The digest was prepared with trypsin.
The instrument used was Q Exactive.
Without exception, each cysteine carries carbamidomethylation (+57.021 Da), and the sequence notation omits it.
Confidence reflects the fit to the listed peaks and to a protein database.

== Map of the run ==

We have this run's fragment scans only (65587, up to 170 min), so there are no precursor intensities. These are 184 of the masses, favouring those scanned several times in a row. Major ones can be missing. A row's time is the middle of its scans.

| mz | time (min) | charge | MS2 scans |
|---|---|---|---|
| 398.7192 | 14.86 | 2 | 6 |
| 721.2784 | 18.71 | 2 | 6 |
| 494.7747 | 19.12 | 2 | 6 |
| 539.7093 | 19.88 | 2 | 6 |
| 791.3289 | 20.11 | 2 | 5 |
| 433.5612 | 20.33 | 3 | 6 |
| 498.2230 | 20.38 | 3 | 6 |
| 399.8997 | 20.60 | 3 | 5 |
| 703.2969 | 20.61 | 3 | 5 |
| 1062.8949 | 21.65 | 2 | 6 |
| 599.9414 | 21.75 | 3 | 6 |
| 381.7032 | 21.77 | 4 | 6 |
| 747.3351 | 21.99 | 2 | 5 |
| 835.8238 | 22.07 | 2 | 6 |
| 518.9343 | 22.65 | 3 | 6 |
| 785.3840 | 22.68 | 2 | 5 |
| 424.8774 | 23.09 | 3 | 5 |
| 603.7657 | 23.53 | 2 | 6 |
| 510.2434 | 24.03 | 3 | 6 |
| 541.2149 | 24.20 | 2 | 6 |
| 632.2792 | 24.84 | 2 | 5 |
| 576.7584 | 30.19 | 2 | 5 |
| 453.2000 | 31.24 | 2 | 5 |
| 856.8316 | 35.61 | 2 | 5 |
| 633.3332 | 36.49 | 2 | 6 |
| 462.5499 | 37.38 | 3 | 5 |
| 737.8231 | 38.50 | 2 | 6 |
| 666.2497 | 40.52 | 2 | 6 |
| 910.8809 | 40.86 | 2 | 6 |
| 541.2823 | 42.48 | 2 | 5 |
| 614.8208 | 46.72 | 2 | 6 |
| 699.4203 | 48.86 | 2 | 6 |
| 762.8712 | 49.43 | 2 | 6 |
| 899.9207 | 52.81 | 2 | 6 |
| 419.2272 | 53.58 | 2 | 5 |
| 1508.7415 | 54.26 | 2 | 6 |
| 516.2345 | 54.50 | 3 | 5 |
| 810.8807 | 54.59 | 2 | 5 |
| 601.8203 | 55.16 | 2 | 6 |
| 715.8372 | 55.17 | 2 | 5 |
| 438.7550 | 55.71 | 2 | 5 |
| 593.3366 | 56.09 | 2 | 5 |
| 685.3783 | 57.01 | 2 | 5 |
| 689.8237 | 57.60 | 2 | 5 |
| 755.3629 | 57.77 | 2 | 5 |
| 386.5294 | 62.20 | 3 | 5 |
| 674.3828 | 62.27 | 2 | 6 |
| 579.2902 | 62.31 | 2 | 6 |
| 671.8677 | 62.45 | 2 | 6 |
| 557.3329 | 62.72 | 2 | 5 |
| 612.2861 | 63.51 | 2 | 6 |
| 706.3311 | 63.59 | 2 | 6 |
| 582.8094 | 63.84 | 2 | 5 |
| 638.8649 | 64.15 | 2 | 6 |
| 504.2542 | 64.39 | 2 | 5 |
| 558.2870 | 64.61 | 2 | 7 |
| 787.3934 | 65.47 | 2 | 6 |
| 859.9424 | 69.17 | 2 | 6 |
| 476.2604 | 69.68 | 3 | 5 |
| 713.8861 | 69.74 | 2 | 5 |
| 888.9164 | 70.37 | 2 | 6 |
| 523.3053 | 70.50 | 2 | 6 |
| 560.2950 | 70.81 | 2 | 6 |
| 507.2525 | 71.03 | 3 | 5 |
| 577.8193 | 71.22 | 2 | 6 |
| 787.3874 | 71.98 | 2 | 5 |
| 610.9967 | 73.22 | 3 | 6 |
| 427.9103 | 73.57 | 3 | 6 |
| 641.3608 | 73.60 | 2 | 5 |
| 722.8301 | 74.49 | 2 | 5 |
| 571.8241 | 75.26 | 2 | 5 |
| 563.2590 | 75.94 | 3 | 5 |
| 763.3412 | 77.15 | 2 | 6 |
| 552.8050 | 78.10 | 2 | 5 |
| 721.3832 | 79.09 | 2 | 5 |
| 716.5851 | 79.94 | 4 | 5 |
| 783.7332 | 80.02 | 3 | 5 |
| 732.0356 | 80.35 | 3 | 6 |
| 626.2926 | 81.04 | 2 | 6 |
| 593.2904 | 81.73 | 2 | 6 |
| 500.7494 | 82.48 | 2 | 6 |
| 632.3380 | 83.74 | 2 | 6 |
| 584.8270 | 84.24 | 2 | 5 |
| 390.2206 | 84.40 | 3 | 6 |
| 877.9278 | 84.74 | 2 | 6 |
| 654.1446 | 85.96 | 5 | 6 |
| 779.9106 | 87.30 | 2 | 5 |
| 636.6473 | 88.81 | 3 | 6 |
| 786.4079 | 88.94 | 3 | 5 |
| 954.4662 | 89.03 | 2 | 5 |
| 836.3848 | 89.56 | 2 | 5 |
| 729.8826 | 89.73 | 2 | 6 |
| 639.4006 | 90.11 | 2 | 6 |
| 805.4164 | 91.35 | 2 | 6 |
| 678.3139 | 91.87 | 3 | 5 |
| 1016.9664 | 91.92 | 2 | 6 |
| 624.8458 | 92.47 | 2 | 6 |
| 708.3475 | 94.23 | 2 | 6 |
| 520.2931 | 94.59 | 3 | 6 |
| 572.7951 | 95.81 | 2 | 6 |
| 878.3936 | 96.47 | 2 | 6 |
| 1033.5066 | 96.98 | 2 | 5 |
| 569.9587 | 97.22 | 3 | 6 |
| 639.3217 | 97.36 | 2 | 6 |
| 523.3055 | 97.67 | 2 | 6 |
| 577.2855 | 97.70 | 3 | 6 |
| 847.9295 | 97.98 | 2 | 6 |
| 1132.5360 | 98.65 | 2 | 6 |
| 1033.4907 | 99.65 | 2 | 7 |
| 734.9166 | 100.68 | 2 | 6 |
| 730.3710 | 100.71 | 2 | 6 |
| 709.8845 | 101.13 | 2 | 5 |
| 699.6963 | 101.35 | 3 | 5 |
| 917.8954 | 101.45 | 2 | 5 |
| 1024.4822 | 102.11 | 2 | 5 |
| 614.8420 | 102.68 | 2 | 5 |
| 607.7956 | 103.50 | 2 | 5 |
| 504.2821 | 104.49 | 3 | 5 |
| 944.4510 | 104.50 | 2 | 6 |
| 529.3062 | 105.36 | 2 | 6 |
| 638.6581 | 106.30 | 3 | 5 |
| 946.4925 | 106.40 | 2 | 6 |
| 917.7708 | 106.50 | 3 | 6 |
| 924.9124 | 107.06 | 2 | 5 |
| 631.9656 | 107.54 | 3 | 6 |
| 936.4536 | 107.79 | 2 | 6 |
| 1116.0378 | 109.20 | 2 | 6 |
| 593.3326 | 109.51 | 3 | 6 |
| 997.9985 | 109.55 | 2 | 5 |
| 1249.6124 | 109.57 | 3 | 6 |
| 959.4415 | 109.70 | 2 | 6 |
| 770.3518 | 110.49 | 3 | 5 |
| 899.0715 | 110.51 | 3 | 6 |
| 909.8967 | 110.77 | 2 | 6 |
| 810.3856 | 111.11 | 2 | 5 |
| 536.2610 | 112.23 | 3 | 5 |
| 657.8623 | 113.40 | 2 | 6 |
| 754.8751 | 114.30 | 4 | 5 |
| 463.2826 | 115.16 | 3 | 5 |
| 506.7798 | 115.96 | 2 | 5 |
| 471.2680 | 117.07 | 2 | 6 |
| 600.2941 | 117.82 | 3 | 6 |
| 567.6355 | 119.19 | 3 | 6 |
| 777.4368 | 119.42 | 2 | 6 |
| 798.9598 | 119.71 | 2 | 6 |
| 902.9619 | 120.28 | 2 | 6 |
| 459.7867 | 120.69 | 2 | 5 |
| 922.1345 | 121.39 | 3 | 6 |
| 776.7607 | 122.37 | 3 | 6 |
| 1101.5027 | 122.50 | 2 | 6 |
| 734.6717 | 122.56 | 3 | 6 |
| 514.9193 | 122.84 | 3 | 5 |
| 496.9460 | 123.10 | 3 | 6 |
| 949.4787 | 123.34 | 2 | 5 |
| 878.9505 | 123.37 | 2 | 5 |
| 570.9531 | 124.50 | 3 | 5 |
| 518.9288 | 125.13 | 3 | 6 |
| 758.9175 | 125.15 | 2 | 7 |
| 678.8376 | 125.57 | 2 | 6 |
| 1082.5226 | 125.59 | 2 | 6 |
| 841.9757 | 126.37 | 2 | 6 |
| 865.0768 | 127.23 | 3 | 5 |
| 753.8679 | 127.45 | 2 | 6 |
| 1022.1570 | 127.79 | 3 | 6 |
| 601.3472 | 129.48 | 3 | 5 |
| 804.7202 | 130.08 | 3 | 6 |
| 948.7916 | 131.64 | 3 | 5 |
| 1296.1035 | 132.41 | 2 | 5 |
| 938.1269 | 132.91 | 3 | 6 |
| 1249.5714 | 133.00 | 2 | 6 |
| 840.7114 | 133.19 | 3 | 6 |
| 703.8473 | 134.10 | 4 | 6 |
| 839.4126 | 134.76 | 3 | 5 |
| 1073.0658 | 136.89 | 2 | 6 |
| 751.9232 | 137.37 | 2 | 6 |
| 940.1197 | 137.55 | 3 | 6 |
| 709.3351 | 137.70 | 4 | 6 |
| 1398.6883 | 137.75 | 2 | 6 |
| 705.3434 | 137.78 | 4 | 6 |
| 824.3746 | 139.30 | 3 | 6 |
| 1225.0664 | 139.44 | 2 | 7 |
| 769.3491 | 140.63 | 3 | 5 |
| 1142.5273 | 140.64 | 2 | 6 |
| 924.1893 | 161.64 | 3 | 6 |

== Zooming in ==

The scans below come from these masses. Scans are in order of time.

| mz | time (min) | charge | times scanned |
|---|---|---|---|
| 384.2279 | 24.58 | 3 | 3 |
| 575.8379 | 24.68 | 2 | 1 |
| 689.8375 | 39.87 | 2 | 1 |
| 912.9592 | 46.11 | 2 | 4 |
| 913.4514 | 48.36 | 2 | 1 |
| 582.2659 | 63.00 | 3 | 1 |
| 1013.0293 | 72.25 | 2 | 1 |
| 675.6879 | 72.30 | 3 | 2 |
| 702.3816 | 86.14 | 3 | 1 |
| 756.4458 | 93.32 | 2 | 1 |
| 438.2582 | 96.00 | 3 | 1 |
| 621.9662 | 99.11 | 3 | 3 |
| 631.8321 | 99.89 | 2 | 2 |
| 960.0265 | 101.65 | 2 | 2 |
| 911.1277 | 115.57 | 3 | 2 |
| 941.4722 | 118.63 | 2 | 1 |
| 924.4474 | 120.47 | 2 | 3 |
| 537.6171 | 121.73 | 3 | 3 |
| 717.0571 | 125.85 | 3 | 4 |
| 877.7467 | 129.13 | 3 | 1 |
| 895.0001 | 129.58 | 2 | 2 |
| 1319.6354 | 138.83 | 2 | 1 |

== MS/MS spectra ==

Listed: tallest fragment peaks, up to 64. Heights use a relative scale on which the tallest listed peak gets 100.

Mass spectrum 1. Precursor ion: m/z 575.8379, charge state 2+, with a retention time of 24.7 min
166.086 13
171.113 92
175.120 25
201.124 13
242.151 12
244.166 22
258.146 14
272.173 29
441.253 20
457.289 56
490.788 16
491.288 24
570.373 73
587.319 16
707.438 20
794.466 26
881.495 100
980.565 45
Possible sequences:
1. VAVSSHLGRPK: 99%
Interpreted peaks: 881.495 -> y8, 171.113 -> b2, 570.373 -> y5, 457.289 -> y4, 980.565 -> y9, 794.466 -> y7, 244.166 -> y2, 441.253 -> y8++, 707.438 -> y6, 490.788 -> y9++, 258.146 -> internal AVS

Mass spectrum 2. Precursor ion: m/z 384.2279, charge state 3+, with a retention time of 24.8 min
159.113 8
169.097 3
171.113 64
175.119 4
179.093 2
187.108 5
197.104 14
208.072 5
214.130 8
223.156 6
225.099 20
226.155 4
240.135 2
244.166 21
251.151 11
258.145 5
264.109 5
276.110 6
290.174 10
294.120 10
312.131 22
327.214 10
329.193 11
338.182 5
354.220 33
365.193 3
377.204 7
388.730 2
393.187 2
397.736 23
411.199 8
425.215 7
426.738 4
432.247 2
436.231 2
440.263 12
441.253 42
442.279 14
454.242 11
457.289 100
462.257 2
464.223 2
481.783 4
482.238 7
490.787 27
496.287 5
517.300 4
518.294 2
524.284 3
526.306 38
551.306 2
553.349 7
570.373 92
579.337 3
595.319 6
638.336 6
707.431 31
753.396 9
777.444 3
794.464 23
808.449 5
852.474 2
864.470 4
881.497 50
Same neutral mass as scan 1, at another charge and at about the same time. Shared peaks include that scan's y2, y4, y5, y6, y7, y8, y8++ and y9++.
Possible sequences:
1. VAVSSHLGRPK: 99%
Interpreted peaks: 457.289 -> y4, 570.373 -> y5, 171.113 -> b2, 881.497 -> y8, 441.253 -> y8++, 526.306 -> y10++, 354.220 -> y6++, 707.431 -> y6, 490.787 -> y9++, 397.736 -> y7++, 794.464 -> y7, 312.131 -> internal SSH, 244.166 -> y2, 225.099 -> internal SH, 197.104 -> internal SH-CO, 440.263 -> y4-NH3, 251.151 -> internal HL, 327.214 -> internal LGR, 294.120 -> internal SSH-H2O, 411.199 -> internal VSSH, 159.113 -> internal VS-CO, 214.130 -> internal GR, 553.349 -> y5-NH3, 425.215 -> internal SSHL, 223.156 -> internal HL-CO, 187.108 -> internal VS, 338.182 -> internal SHL, 258.145 -> internal AVS, 517.300 -> y10-H2O++, 864.470 -> y8-NH3, 226.155 -> y2-H2O, 481.783 -> y9-H2O++, 169.097 -> internal VS-H2O, 777.444 -> y7-NH3, 432.247 -> y8-H2O++, 240.135 -> internal AVS-H2O, 388.730 -> y7-H2O++

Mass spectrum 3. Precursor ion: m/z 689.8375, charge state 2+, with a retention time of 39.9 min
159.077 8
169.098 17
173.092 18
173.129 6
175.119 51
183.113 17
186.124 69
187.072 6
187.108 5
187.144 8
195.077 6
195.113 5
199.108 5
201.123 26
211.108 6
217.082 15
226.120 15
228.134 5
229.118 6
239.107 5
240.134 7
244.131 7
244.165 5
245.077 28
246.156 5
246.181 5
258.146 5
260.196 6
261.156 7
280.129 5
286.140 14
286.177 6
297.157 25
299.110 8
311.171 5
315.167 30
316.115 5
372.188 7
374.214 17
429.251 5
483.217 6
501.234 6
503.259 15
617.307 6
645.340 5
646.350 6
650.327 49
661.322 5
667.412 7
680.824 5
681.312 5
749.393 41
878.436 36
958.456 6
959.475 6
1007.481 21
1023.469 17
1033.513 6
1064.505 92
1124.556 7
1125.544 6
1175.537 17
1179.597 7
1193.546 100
Possible sequences:
1. GKEGEEVFEQAR: 99%
Interpreted peaks: 1193.546 -> y10, 1064.505 -> y9, 186.124 -> b2, 175.119 -> y1, 650.327 -> y5, 749.393 -> y6, 878.436 -> y7, 315.167 -> b3, 201.123 -> internal EV-CO, 297.157 -> b3-H2O, 1007.481 -> y8, 1175.537 -> y10-H2O, 374.214 -> y3, 169.098 -> b2-NH3, 503.259 -> y4, 159.077 -> internal EG-CO, 240.134 -> internal KE-H2O, 372.188 -> b4, 501.234 -> b5, 187.072 -> internal EG, 211.108 -> internal EV-H2O, 229.118 -> internal EV, 483.217 -> b5-H2O, 246.156 -> y2, 258.146 -> internal KE, 680.824 -> prec-H2O++, 661.322 -> y11++, 316.115 -> internal EGE

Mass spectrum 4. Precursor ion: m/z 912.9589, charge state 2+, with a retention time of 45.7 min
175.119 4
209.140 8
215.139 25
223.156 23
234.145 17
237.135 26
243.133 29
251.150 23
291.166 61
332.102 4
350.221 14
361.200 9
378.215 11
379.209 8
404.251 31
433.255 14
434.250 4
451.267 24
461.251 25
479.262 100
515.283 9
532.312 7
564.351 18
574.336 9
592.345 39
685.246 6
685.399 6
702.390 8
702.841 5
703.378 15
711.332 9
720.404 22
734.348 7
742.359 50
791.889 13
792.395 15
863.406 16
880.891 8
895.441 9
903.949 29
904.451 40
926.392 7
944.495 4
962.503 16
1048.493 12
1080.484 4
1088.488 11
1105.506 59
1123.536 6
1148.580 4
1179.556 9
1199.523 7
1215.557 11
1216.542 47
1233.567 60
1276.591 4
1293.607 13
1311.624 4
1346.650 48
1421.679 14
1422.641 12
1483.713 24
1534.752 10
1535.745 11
Possible sequences:
1. EILHVQGGQCGNQIGSK: 99%
Interpreted peaks: 291.166 -> y3, 1233.567 -> y12, 1105.506 -> y11, 1216.542 -> y12-NH3, 904.451 -> prec-NH3++, 592.345 -> b5, 404.251 -> y4, 903.949 -> prec-H2O++, 243.133 -> b2, 237.135 -> internal HV, 215.139 -> a2, 223.156 -> internal LH-CO, 251.150 -> internal LH, 720.404 -> b6, 564.351 -> a5, 234.145 -> y2, 962.503 -> b9, 863.406 -> y8, 703.378 -> y7, 792.395 -> y15++ iso1, 1421.679 -> b13, 350.221 -> internal LHV, 791.889 -> y15++, 1293.607 -> b12, 1048.493 -> y10, 1088.488 -> y11-NH3, 1535.745 -> b14 iso1, 1215.557 -> y12-H2O, 1534.752 -> b14, 574.336 -> b5-H2O, 1179.556 -> b11, 515.283 -> y5-NH3, 711.332 -> b13++, 209.140 -> internal HV-CO, 702.390 -> b6-H2O, 532.312 -> y5, 944.495 -> b9-H2O, 332.102 -> internal CGN, 1276.591 -> b12-NH3

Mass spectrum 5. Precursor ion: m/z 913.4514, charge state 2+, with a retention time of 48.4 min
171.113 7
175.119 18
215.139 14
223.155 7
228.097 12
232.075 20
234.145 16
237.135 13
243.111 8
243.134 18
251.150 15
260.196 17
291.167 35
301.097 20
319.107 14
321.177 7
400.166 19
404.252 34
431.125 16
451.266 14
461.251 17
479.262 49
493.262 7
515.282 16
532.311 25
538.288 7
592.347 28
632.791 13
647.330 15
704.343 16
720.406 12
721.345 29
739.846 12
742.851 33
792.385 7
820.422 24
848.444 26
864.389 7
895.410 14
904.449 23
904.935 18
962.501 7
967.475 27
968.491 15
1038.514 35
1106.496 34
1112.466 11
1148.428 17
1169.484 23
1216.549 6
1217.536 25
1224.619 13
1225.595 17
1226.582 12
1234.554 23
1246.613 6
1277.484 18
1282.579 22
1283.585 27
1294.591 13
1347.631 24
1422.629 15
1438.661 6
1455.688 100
Compared with scan 4, the neutral mass is about 0.99 Da heavier. The peaks in common include scan 4's b2, b5, b6, b9, y2, y3, y4 and y5. Moved by the same mass, divided by the ion's charge: that scan's b12 to 1294.591, y8 to 864.389, y11 to 1106.496, y12 to 1234.554, y15++ to 792.385.
Possible sequences:
1. EILHVQGGQCGN[Deamidated]QIGSK: 98%
Interpreted peaks: 291.167 -> y3, 1106.496 -> y11, 404.252 -> y4, 592.347 -> b5, 532.311 -> y5, 1217.536 -> y12-NH3, 904.449 -> prec-H2O++, 1234.554 -> y12, 904.935 -> prec-NH3++, 243.134 -> b2, 234.145 -> y2, 515.282 -> y5-NH3, 647.330 -> y6, 215.139 -> a2, 1294.591 -> b12, 720.406 -> b6, 243.111 -> internal QGG, 962.501 -> b9, 864.389 -> y8, 792.385 -> y15++, 1216.549 -> y12-H2O

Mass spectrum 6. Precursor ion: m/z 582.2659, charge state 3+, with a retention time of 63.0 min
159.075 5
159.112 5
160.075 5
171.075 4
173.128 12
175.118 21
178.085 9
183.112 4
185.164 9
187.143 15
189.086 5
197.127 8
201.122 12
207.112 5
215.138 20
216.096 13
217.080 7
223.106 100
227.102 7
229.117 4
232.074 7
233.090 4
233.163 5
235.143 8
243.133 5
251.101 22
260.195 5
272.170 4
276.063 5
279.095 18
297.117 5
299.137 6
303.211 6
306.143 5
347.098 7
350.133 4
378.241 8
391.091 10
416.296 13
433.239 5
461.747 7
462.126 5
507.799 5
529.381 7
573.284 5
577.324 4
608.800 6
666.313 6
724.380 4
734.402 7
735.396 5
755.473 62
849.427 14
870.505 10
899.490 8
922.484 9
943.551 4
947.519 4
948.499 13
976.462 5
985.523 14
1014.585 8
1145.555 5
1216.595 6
Possible sequences:
1. SYYDACDDPEIIKR: 99%
Interpreted peaks: 223.106 -> a2, 755.473 -> y6, 251.101 -> b2, 175.118 -> y1, 215.138 -> internal EI-CO, 279.095 -> internal YD, 985.523 -> y8, 416.296 -> y3, 391.091 -> internal CDD, 870.505 -> y7, 378.241 -> y6++, 529.381 -> y4, 347.098 -> internal DAC, 227.102 -> internal PE, 232.074 -> internal AC, 666.313 -> y11++, 303.211 -> y2, 1216.595 -> y10, 608.800 -> y10++, 462.126 -> internal DACD, 276.063 -> internal CD, 243.133 -> internal EI, 1145.555 -> y9, 573.284 -> y9++, 350.133 -> internal YDA, 233.090 -> b2-H2O

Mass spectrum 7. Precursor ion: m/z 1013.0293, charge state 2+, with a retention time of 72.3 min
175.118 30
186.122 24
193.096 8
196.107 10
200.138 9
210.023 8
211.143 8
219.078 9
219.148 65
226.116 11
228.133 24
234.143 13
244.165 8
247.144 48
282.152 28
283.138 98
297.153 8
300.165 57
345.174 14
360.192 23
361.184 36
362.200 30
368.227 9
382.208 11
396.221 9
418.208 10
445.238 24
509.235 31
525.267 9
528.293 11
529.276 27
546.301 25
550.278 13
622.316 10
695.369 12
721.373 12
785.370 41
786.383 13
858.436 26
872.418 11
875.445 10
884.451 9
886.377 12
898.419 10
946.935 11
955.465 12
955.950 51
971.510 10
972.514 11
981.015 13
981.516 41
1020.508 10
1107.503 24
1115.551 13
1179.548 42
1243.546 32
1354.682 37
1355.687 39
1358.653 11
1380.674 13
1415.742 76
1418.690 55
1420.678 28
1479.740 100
Possible sequences:
1. FVNGKPQGIEAVYIM[Oxidation]QSK: 99%
Interpreted peaks: 1479.740 -> y13, 283.138 -> internal PQG, 1415.742 -> y13-CH4SO, 219.148 -> a2, 300.165 -> internal NGK, 247.144 -> b2, 785.370 -> y6, 361.184 -> b3, 509.235 -> y4, 362.200 -> y3, 529.276 -> b5-NH3, 546.301 -> b5, 445.238 -> y4-CH4SO, 345.174 -> y3-NH3, 981.015 -> prec-CH4SO++, 234.143 -> y2, 528.293 -> b5-H2O, 418.208 -> b4, 622.316 -> y5, 525.267 -> internal PQGIE, 884.451 -> y7, 396.221 -> internal PQGI

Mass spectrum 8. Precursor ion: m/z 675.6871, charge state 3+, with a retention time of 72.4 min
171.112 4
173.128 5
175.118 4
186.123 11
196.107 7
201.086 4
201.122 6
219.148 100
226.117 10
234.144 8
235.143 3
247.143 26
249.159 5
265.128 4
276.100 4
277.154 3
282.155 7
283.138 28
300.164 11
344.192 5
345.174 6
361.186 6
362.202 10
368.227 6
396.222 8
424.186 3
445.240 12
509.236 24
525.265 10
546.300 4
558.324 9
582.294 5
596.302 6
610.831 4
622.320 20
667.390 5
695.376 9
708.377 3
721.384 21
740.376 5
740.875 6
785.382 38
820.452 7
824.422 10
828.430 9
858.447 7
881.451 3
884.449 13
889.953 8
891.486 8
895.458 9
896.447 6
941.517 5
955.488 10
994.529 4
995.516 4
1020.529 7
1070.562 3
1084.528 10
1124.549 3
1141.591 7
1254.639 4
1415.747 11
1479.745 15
The same neutral mass as scan 7, in a different charge state and at about the same time. The peaks in common include scan 7's b5, y2, y3, y4, y5, y6, y7 and y13.
Possible sequences:
1. FVNGKPQGIEAVYIM[Oxidation]QSK: 99%
Interpreted peaks: 219.148 -> a2, 785.382 -> y6, 283.138 -> internal PQG, 247.143 -> b2, 509.236 -> y4, 721.384 -> y6-CH4SO, 622.320 -> y5, 1479.745 -> y13, 884.449 -> y7, 445.240 -> y4-CH4SO, 300.164 -> internal NGK, 1415.747 -> y13-CH4SO, 186.123 -> internal GK, 824.422 -> y15-NH3++, 955.488 -> y8, 362.202 -> y3, 226.117 -> internal PQ, 525.265 -> internal PQGIE, 1084.528 -> y9, 828.430 -> b8, 558.324 -> y5-CH4SO, 234.144 -> y2, 889.953 -> y16++, 891.486 -> y8-CH4SO, 396.222 -> internal PQGI, 1020.529 -> y9-CH4SO, 820.452 -> y7-CH4SO, 1141.591 -> b11, 361.186 -> b3, 345.174 -> y3-NH3, 896.447 -> b16++, 740.875 -> y13++ iso1, 596.302 -> internal PQGIEA, 740.376 -> y13++, 344.192 -> y3-H2O, 249.159 -> internal YI-CO, 941.517 -> b9, 201.086 -> internal EA, 1254.639 -> y11, 276.100 -> internal M[Oxidation]Q, 171.112 -> internal GI, 546.300 -> b5, 424.186 -> internal YIM[Oxidation], 277.154 -> internal YI, 708.377 -> y13-CH4SO++, 1070.562 -> b10

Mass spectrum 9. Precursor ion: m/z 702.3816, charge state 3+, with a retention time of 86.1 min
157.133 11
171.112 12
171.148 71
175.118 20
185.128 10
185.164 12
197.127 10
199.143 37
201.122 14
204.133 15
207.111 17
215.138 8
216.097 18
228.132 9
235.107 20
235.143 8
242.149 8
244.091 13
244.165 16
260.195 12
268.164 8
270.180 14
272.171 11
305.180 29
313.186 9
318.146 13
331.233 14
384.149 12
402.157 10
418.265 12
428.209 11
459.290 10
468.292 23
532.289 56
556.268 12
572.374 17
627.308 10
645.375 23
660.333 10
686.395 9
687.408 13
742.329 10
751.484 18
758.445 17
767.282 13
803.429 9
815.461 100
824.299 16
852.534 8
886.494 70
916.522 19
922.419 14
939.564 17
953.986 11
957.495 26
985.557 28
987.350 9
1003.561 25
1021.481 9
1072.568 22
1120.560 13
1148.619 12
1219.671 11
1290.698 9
Possible sequences: unknown

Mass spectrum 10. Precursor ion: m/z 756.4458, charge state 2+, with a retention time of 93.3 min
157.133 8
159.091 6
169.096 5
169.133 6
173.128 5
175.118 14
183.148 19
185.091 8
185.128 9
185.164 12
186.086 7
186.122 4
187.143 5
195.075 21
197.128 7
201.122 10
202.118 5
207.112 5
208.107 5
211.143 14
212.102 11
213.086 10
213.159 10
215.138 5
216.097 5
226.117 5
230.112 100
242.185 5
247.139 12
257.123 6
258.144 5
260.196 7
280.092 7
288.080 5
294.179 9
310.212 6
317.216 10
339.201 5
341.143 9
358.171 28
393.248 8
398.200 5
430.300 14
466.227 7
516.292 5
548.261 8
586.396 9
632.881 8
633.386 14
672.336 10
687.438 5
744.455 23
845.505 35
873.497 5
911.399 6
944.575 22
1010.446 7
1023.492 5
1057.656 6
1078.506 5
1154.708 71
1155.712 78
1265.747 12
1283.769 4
Possible sequences:
1. TQQPIVTGTGVLGIK: 99%
Interpreted peaks: 230.112 -> b2, 1155.712 -> y12 iso1, 1154.708 -> y12, 845.505 -> y9, 358.171 -> b3, 744.455 -> y8, 944.575 -> y10, 183.148 -> internal PI-CO, 211.143 -> internal PI, 430.300 -> y4, 185.164 -> internal IV-CO, 1265.747 -> y13-NH3, 212.102 -> b2-H2O, 317.216 -> y3, 201.122 -> internal VT, 213.086 -> b2-NH3, 213.159 -> internal IV, 341.143 -> b3-NH3, 632.881 -> y13-H2O++, 260.196 -> y2, 1057.656 -> y11, 257.123 -> internal QQ, 310.212 -> internal PIV, 226.117 -> internal QP, 242.185 -> y2-H2O, 173.128 -> internal VT-CO, 339.201 -> internal QPI, 202.118 -> a2, 216.097 -> internal GTG, 258.144 -> internal VTG, 687.438 -> y7

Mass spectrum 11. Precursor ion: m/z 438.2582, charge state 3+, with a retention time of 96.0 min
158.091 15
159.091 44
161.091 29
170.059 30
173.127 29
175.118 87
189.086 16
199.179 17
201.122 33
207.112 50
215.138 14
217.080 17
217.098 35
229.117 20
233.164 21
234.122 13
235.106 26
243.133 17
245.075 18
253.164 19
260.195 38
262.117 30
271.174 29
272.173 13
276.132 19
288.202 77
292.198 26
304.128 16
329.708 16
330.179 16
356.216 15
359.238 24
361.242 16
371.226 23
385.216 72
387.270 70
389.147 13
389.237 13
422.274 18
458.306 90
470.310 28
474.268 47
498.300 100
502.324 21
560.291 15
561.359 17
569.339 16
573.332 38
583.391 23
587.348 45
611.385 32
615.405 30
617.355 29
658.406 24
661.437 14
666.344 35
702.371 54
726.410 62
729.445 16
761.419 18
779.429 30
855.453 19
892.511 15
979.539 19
Possible sequences:
1. LRDLLDEAIVR: 98%
Interpreted peaks: 498.300 -> b4, 458.306 -> y4, 175.118 -> y1, 385.216 -> b3, 387.270 -> y3, 726.410 -> b6, 702.371 -> y6, 587.348 -> y5, 611.385 -> b5, 583.391 -> a5, 253.164 -> b2-NH3, 855.453 -> b7, 569.339 -> y5-H2O, 158.091 -> y1-NH3

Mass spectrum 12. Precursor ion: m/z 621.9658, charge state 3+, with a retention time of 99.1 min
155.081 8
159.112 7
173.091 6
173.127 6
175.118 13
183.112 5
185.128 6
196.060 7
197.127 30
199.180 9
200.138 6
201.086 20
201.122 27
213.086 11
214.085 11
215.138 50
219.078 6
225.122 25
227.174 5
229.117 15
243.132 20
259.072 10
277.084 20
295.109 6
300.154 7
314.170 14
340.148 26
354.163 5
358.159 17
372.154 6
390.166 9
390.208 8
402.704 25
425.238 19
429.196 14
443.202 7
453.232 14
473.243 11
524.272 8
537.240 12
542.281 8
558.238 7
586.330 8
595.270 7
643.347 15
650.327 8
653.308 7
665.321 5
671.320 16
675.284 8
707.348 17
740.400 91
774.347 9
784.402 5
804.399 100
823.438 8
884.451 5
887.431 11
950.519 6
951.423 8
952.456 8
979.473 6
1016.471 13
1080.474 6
Possible sequences:
1. ELELAEVEM[Oxidation]PGLMACR: 40%
2. other: 60%
Interpreted peaks: 804.399 -> y7, 215.138 -> a2, 340.148 -> internal EVE-H2O, 225.122 -> b2-H2O, 402.704 -> y7++, 243.132 -> b2, 358.159 -> internal EVE, 429.196 -> internal AEVE, 314.170 -> internal ELA, 1016.471 -> y9-CH4SO, 175.118 -> y1, 951.423 -> y8, 300.154 -> internal AEV, 1080.474 -> y9, 784.402 -> b7, 354.163 -> y6++

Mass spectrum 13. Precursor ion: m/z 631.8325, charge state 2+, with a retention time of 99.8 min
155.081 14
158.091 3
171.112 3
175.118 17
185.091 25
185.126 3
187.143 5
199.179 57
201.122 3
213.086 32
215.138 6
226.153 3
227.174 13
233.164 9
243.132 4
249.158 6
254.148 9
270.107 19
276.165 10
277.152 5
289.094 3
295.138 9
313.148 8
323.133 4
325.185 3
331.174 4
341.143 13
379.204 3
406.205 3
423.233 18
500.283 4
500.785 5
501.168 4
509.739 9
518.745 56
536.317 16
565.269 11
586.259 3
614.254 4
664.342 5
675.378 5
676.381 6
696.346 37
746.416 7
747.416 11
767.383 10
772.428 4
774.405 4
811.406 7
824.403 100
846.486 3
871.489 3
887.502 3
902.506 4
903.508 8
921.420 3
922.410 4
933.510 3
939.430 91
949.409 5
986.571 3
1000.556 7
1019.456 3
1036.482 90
Possible sequences:
1. LLPDGACLFTR: 99%
Interpreted peaks: 824.403 -> y7, 939.430 -> y8, 1036.482 -> y9, 199.179 -> a2, 518.745 -> y9++, 696.346 -> y5, 213.086 -> internal PD, 185.091 -> internal PD-CO, 270.107 -> internal PDG, 423.233 -> y3, 175.118 -> y1, 536.317 -> y4, 341.143 -> internal PDGA, 227.174 -> b2, 767.383 -> y6, 276.165 -> y2, 509.739 -> y9-H2O++, 922.410 -> y8-NH3, 614.254 -> internal PDGACL, 1019.456 -> y9-NH3, 921.420 -> y8-H2O, 158.091 -> y1-NH3, 406.205 -> y3-NH3, 289.094 -> internal GAC

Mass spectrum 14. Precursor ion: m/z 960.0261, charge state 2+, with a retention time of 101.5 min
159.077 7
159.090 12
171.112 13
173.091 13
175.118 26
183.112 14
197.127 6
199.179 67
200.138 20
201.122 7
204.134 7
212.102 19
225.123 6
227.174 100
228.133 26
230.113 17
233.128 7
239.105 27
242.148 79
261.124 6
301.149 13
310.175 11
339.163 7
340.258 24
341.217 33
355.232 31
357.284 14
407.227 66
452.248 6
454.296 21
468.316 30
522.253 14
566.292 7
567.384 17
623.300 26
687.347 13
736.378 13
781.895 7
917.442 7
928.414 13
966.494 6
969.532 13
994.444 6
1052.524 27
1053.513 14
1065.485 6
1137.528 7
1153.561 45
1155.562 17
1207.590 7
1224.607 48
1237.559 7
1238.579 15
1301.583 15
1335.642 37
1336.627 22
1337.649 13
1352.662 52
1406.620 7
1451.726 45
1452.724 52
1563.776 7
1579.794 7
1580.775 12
Possible sequences:
1. LLLQVQATSTQITDPYK: 99%
Interpreted peaks: 227.174 -> b2, 242.148 -> internal LQ, 199.179 -> a2, 407.227 -> y3, 1352.662 -> y12, 1452.724 -> y13 iso1, 1224.607 -> y11, 1451.726 -> y13, 1153.561 -> y10, 1335.642 -> y12-NH3, 341.217 -> internal LQV, 355.232 -> internal LLQ, 468.316 -> b4, 1052.524 -> y9, 623.300 -> y5, 228.133 -> internal QV, 340.258 -> b3, 200.138 -> internal QV-CO, 212.102 -> internal TQ-H2O, 230.113 -> internal TQ, 567.384 -> b5, 522.253 -> y4, 173.091 -> internal AT, 736.378 -> y6, 301.149 -> internal QAT, 310.175 -> y2, 233.128 -> internal PY-CO, 1579.794 -> y14, 261.124 -> internal PY

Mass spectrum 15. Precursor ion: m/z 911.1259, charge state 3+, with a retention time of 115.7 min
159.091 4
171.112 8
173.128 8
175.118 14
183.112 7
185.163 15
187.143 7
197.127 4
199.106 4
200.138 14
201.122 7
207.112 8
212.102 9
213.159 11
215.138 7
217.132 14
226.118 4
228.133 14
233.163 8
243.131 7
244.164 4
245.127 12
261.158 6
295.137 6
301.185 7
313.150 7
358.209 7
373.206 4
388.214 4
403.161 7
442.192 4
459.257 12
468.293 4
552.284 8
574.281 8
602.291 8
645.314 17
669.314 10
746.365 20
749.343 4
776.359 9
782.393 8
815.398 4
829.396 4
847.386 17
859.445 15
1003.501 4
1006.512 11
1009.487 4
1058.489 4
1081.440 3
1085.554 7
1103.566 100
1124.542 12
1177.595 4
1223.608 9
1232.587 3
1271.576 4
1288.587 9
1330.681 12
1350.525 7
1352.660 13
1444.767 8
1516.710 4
Possible sequences: unknown

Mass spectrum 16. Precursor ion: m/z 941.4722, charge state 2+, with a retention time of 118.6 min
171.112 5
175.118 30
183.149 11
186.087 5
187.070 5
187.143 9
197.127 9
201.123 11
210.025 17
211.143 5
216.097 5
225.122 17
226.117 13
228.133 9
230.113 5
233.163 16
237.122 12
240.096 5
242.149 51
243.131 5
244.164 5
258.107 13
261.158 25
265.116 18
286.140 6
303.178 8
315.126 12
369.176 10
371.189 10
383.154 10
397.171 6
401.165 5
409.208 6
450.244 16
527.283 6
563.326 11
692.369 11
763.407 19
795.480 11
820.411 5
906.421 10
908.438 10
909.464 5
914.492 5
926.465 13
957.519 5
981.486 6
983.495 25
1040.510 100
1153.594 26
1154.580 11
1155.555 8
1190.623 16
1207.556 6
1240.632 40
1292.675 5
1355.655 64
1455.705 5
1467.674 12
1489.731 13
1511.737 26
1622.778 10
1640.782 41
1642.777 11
Possible sequences:
1. IQEGVDSLGGYAEIFQR: 99%
Interpreted peaks: 1040.510 -> y9, 1355.655 -> y12, 242.149 -> b2, 1640.782 -> y15, 1240.632 -> y11, 175.118 -> y1, 1153.594 -> y10, 1511.737 -> y14, 983.495 -> y8, 261.158 -> internal IF, 763.407 -> y6, 225.122 -> b2-NH3, 233.163 -> internal IF-CO, 450.244 -> y3, 258.107 -> internal QE, 926.465 -> y7, 315.126 -> internal QEG, 201.123 -> internal SL, 563.326 -> y4, 692.369 -> y5, 1622.778 -> y15-H2O, 371.189 -> b3, 228.133 -> internal LGG, 303.178 -> y2, 286.140 -> internal EGV, 527.283 -> b5, 171.112 -> internal LG, 240.096 -> internal QE-H2O, 401.165 -> internal EGVD, 243.131 -> internal EI, 187.070 -> internal EG, 230.113 -> internal QE-CO

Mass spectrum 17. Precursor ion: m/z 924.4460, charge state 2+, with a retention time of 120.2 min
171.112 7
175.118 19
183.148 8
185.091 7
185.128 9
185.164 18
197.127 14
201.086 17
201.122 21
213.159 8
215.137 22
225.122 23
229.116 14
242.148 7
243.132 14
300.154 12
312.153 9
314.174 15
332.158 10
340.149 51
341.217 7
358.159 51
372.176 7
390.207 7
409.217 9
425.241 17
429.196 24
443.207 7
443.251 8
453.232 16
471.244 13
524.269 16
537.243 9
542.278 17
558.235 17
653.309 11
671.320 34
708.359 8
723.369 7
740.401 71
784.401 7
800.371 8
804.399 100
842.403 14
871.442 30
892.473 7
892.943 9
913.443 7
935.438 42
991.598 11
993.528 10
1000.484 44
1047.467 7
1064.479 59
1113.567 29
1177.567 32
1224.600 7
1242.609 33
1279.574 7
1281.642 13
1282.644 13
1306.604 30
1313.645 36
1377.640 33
Possible sequences: unidentified

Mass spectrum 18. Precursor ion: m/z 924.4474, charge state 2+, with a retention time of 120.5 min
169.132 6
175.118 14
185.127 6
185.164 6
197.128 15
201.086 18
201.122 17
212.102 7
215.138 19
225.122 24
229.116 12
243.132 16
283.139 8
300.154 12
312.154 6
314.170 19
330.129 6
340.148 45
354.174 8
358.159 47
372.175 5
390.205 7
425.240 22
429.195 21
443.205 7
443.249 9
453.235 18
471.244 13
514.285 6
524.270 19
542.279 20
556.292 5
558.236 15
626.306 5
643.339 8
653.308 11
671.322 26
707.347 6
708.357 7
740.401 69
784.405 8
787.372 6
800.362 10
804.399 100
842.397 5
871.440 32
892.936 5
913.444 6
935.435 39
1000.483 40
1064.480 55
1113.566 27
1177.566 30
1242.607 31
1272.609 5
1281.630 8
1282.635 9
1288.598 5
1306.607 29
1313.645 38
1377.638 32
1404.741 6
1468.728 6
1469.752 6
Possible sequences:
1. ELELAEVEMPGLMACR: 98%
Interpreted peaks: 804.399 -> y7, 1064.480 -> y9, 358.159 -> internal EVE, 340.148 -> internal EVE-H2O, 935.435 -> y8, 225.122 -> b2-H2O, 429.195 -> internal AEVE, 314.170 -> internal ELA, 215.138 -> a2, 243.132 -> b2, 175.118 -> y1, 300.154 -> internal AEV, 784.405 -> b7, 913.444 -> b8, 707.347 -> y6, 787.372 -> y7-NH3, 372.175 -> b3, 556.292 -> b5

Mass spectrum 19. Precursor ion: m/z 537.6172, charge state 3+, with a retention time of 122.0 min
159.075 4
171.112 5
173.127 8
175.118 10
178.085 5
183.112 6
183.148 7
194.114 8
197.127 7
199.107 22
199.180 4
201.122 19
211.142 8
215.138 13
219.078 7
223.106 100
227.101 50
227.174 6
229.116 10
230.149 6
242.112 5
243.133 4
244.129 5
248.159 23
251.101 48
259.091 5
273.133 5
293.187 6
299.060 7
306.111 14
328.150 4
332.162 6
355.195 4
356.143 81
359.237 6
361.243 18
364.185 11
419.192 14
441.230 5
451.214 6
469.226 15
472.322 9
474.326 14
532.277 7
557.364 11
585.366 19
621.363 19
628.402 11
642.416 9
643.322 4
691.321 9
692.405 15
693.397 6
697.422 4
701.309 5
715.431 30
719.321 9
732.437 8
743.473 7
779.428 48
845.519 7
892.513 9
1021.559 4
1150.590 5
Possible sequences:
1. LFSP[Oxidation]EEISAM[Oxidation]ILTK: 50%
2. other: 50%
Interpreted peaks: 779.428 -> y7, 715.431 -> y7-CH4SO, 248.159 -> y2, 621.363 -> y5, 361.243 -> y3, 692.405 -> y6, 474.326 -> y4, 419.192 -> internal ISAM[Oxidation], 306.111 -> internal SAM[Oxidation], 628.402 -> y6-CH4SO, 557.364 -> y5-CH4SO, 719.321 -> b6, 892.513 -> y8, 332.162 -> internal AM[Oxidation]I, 230.149 -> y2-H2O, 701.309 -> b6-H2O, 1150.590 -> y10, 1021.559 -> y9

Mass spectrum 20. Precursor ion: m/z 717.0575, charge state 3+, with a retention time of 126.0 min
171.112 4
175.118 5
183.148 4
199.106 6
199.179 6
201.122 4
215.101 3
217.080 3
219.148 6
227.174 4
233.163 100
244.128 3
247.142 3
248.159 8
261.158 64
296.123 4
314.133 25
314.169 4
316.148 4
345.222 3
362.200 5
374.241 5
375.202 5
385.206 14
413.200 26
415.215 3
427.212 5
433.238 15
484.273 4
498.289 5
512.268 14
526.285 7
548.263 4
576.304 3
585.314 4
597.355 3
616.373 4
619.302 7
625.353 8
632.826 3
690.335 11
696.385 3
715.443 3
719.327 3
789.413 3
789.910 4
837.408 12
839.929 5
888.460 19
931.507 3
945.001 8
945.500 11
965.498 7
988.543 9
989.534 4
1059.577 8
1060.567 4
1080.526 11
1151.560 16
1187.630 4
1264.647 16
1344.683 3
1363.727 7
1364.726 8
Possible sequences:
1. FILPTDVVLADKFAADANTK: 99%
Interpreted peaks: 233.163 -> a2, 261.158 -> b2, 413.200 -> internal PTDV, 314.133 -> internal PTD, 888.460 -> y17++, 1264.647 -> y12, 1151.560 -> y11, 433.238 -> y4, 512.268 -> internal PTDVV, 837.408 -> y8, 1080.526 -> y10, 945.500 -> y18++ iso1, 690.335 -> y7, 945.001 -> y18++, 625.353 -> internal PTDVVL, 248.159 -> y2, 1364.726 -> y13 iso1, 1363.727 -> y13, 965.498 -> y9, 619.302 -> y6, 199.106 -> internal PT, 199.179 -> internal IL-CO, 374.241 -> b3, 839.929 -> y16++, 362.200 -> y3, 316.148 -> internal TDV, 296.123 -> internal PTD-H2O, 171.112 -> internal PT-CO, 548.263 -> y5, 227.174 -> internal IL, 314.169 -> internal DVV, 789.910 -> y15++ iso1, 415.215 -> internal TDVV, 789.413 -> y15++, 244.128 -> internal DK, 215.101 -> internal DV, 632.826 -> y12++, 217.080 -> internal TD

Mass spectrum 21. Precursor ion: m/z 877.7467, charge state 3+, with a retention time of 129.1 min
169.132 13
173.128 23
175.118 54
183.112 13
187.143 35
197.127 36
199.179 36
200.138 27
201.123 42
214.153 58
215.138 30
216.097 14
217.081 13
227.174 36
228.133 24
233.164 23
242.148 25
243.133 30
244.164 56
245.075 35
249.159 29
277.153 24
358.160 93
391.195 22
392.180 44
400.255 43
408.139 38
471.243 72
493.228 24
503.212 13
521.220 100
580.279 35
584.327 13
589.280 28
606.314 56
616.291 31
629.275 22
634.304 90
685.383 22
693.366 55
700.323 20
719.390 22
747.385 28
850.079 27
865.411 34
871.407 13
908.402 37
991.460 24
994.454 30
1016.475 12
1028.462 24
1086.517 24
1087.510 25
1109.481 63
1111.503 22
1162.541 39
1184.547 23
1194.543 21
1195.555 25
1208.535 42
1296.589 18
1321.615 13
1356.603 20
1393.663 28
Possible sequences:
1. LGTEGAYPPYNFLNDAGEVDGFER: 60%
2. other: 40%
Interpreted peaks: 244.164 -> a3, 175.118 -> y1, 1208.535 -> y11, 908.402 -> y8, 1087.510 -> y19++, 1321.615 -> y12

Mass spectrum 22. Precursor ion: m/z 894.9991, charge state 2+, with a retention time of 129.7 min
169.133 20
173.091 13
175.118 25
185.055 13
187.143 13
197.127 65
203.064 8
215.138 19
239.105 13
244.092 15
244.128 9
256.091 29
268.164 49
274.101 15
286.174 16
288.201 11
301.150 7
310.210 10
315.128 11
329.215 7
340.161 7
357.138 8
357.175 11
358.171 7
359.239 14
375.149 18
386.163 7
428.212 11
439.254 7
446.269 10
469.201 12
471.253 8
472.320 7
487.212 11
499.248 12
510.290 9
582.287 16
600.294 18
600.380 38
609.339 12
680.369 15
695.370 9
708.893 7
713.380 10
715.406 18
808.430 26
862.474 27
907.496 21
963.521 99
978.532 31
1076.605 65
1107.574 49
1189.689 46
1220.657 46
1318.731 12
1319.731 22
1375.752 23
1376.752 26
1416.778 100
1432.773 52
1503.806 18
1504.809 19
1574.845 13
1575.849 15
Possible sequences: no confident match

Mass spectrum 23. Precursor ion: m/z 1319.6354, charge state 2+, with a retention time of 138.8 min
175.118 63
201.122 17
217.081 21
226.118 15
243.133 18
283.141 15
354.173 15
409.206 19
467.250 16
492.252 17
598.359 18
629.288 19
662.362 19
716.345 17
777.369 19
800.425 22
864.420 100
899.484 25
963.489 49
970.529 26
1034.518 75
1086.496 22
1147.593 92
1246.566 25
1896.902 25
Possible sequences:
1. IESQEGLDN[Deamidated]FDEILAVSDGIM[Oxidation]VAR: 40%
2. IESQEGLDNFDEILAVSDGIM[Oxidation]VAR via the M+1 peak: 35%
3. IESQ[Deamidated]EGLDNFDEILAVSDGIM[Oxidation]VAR: 10%
Interpreted peaks (top candidate): 864.420 -> y8, 1147.593 -> y11, 1034.518 -> y10, 175.118 -> y1, 963.489 -> y9, 970.529 -> y10-CH4SO, 899.484 -> y9-CH4SO, 800.425 -> y8-CH4SO, 217.081 -> internal ES, 662.362 -> y6, 243.133 -> b2, 492.252 -> y4

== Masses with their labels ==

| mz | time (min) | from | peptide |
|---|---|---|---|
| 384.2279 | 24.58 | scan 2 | VAVSSHLGRPK |
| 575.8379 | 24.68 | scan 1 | VAVSSHLGRPK |
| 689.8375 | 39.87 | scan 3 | GKEGEEVFEQAR |
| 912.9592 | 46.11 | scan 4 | EILHVQGGQCGNQIGSK |
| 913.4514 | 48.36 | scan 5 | EILHVQGGQCGN[Deamidated]QIGSK |
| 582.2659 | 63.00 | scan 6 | SYYDACDDPEIIKR |
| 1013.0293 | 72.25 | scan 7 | FVNGKPQGIEAVYIM[Oxidation]QSK |
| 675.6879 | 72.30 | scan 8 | FVNGKPQGIEAVYIM[Oxidation]QSK |
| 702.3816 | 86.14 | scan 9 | unassigned |
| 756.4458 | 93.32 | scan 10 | TQQPIVTGTGVLGIK |
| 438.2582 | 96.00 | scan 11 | LRDLLDEAIVR |
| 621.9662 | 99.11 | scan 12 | ELELAEVEM[Oxidation]PGLMACR (only a guess) |
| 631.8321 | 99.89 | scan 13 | LLPDGACLFTR |
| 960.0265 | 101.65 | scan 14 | LLLQVQATSTQITDPYK |
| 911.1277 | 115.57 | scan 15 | unassigned |
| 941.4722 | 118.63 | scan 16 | IQEGVDSLGGYAEIFQR |
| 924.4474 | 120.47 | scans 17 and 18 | ELELAEVEMPGLMACR |
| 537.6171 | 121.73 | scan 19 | LFSP[Oxidation]EEISAM[Oxidation]ILTK (uncertain) |
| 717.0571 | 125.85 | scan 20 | FILPTDVVLADKFAADANTK |
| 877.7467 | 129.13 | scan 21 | LGTEGAYPPYNFLNDAGEVDGFER (uncertain) |
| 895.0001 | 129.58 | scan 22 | unassigned |
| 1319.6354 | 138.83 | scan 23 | IESQEGLDN[Deamidated]FDEILAVSDGIM[Oxidation]VAR (uncertain) |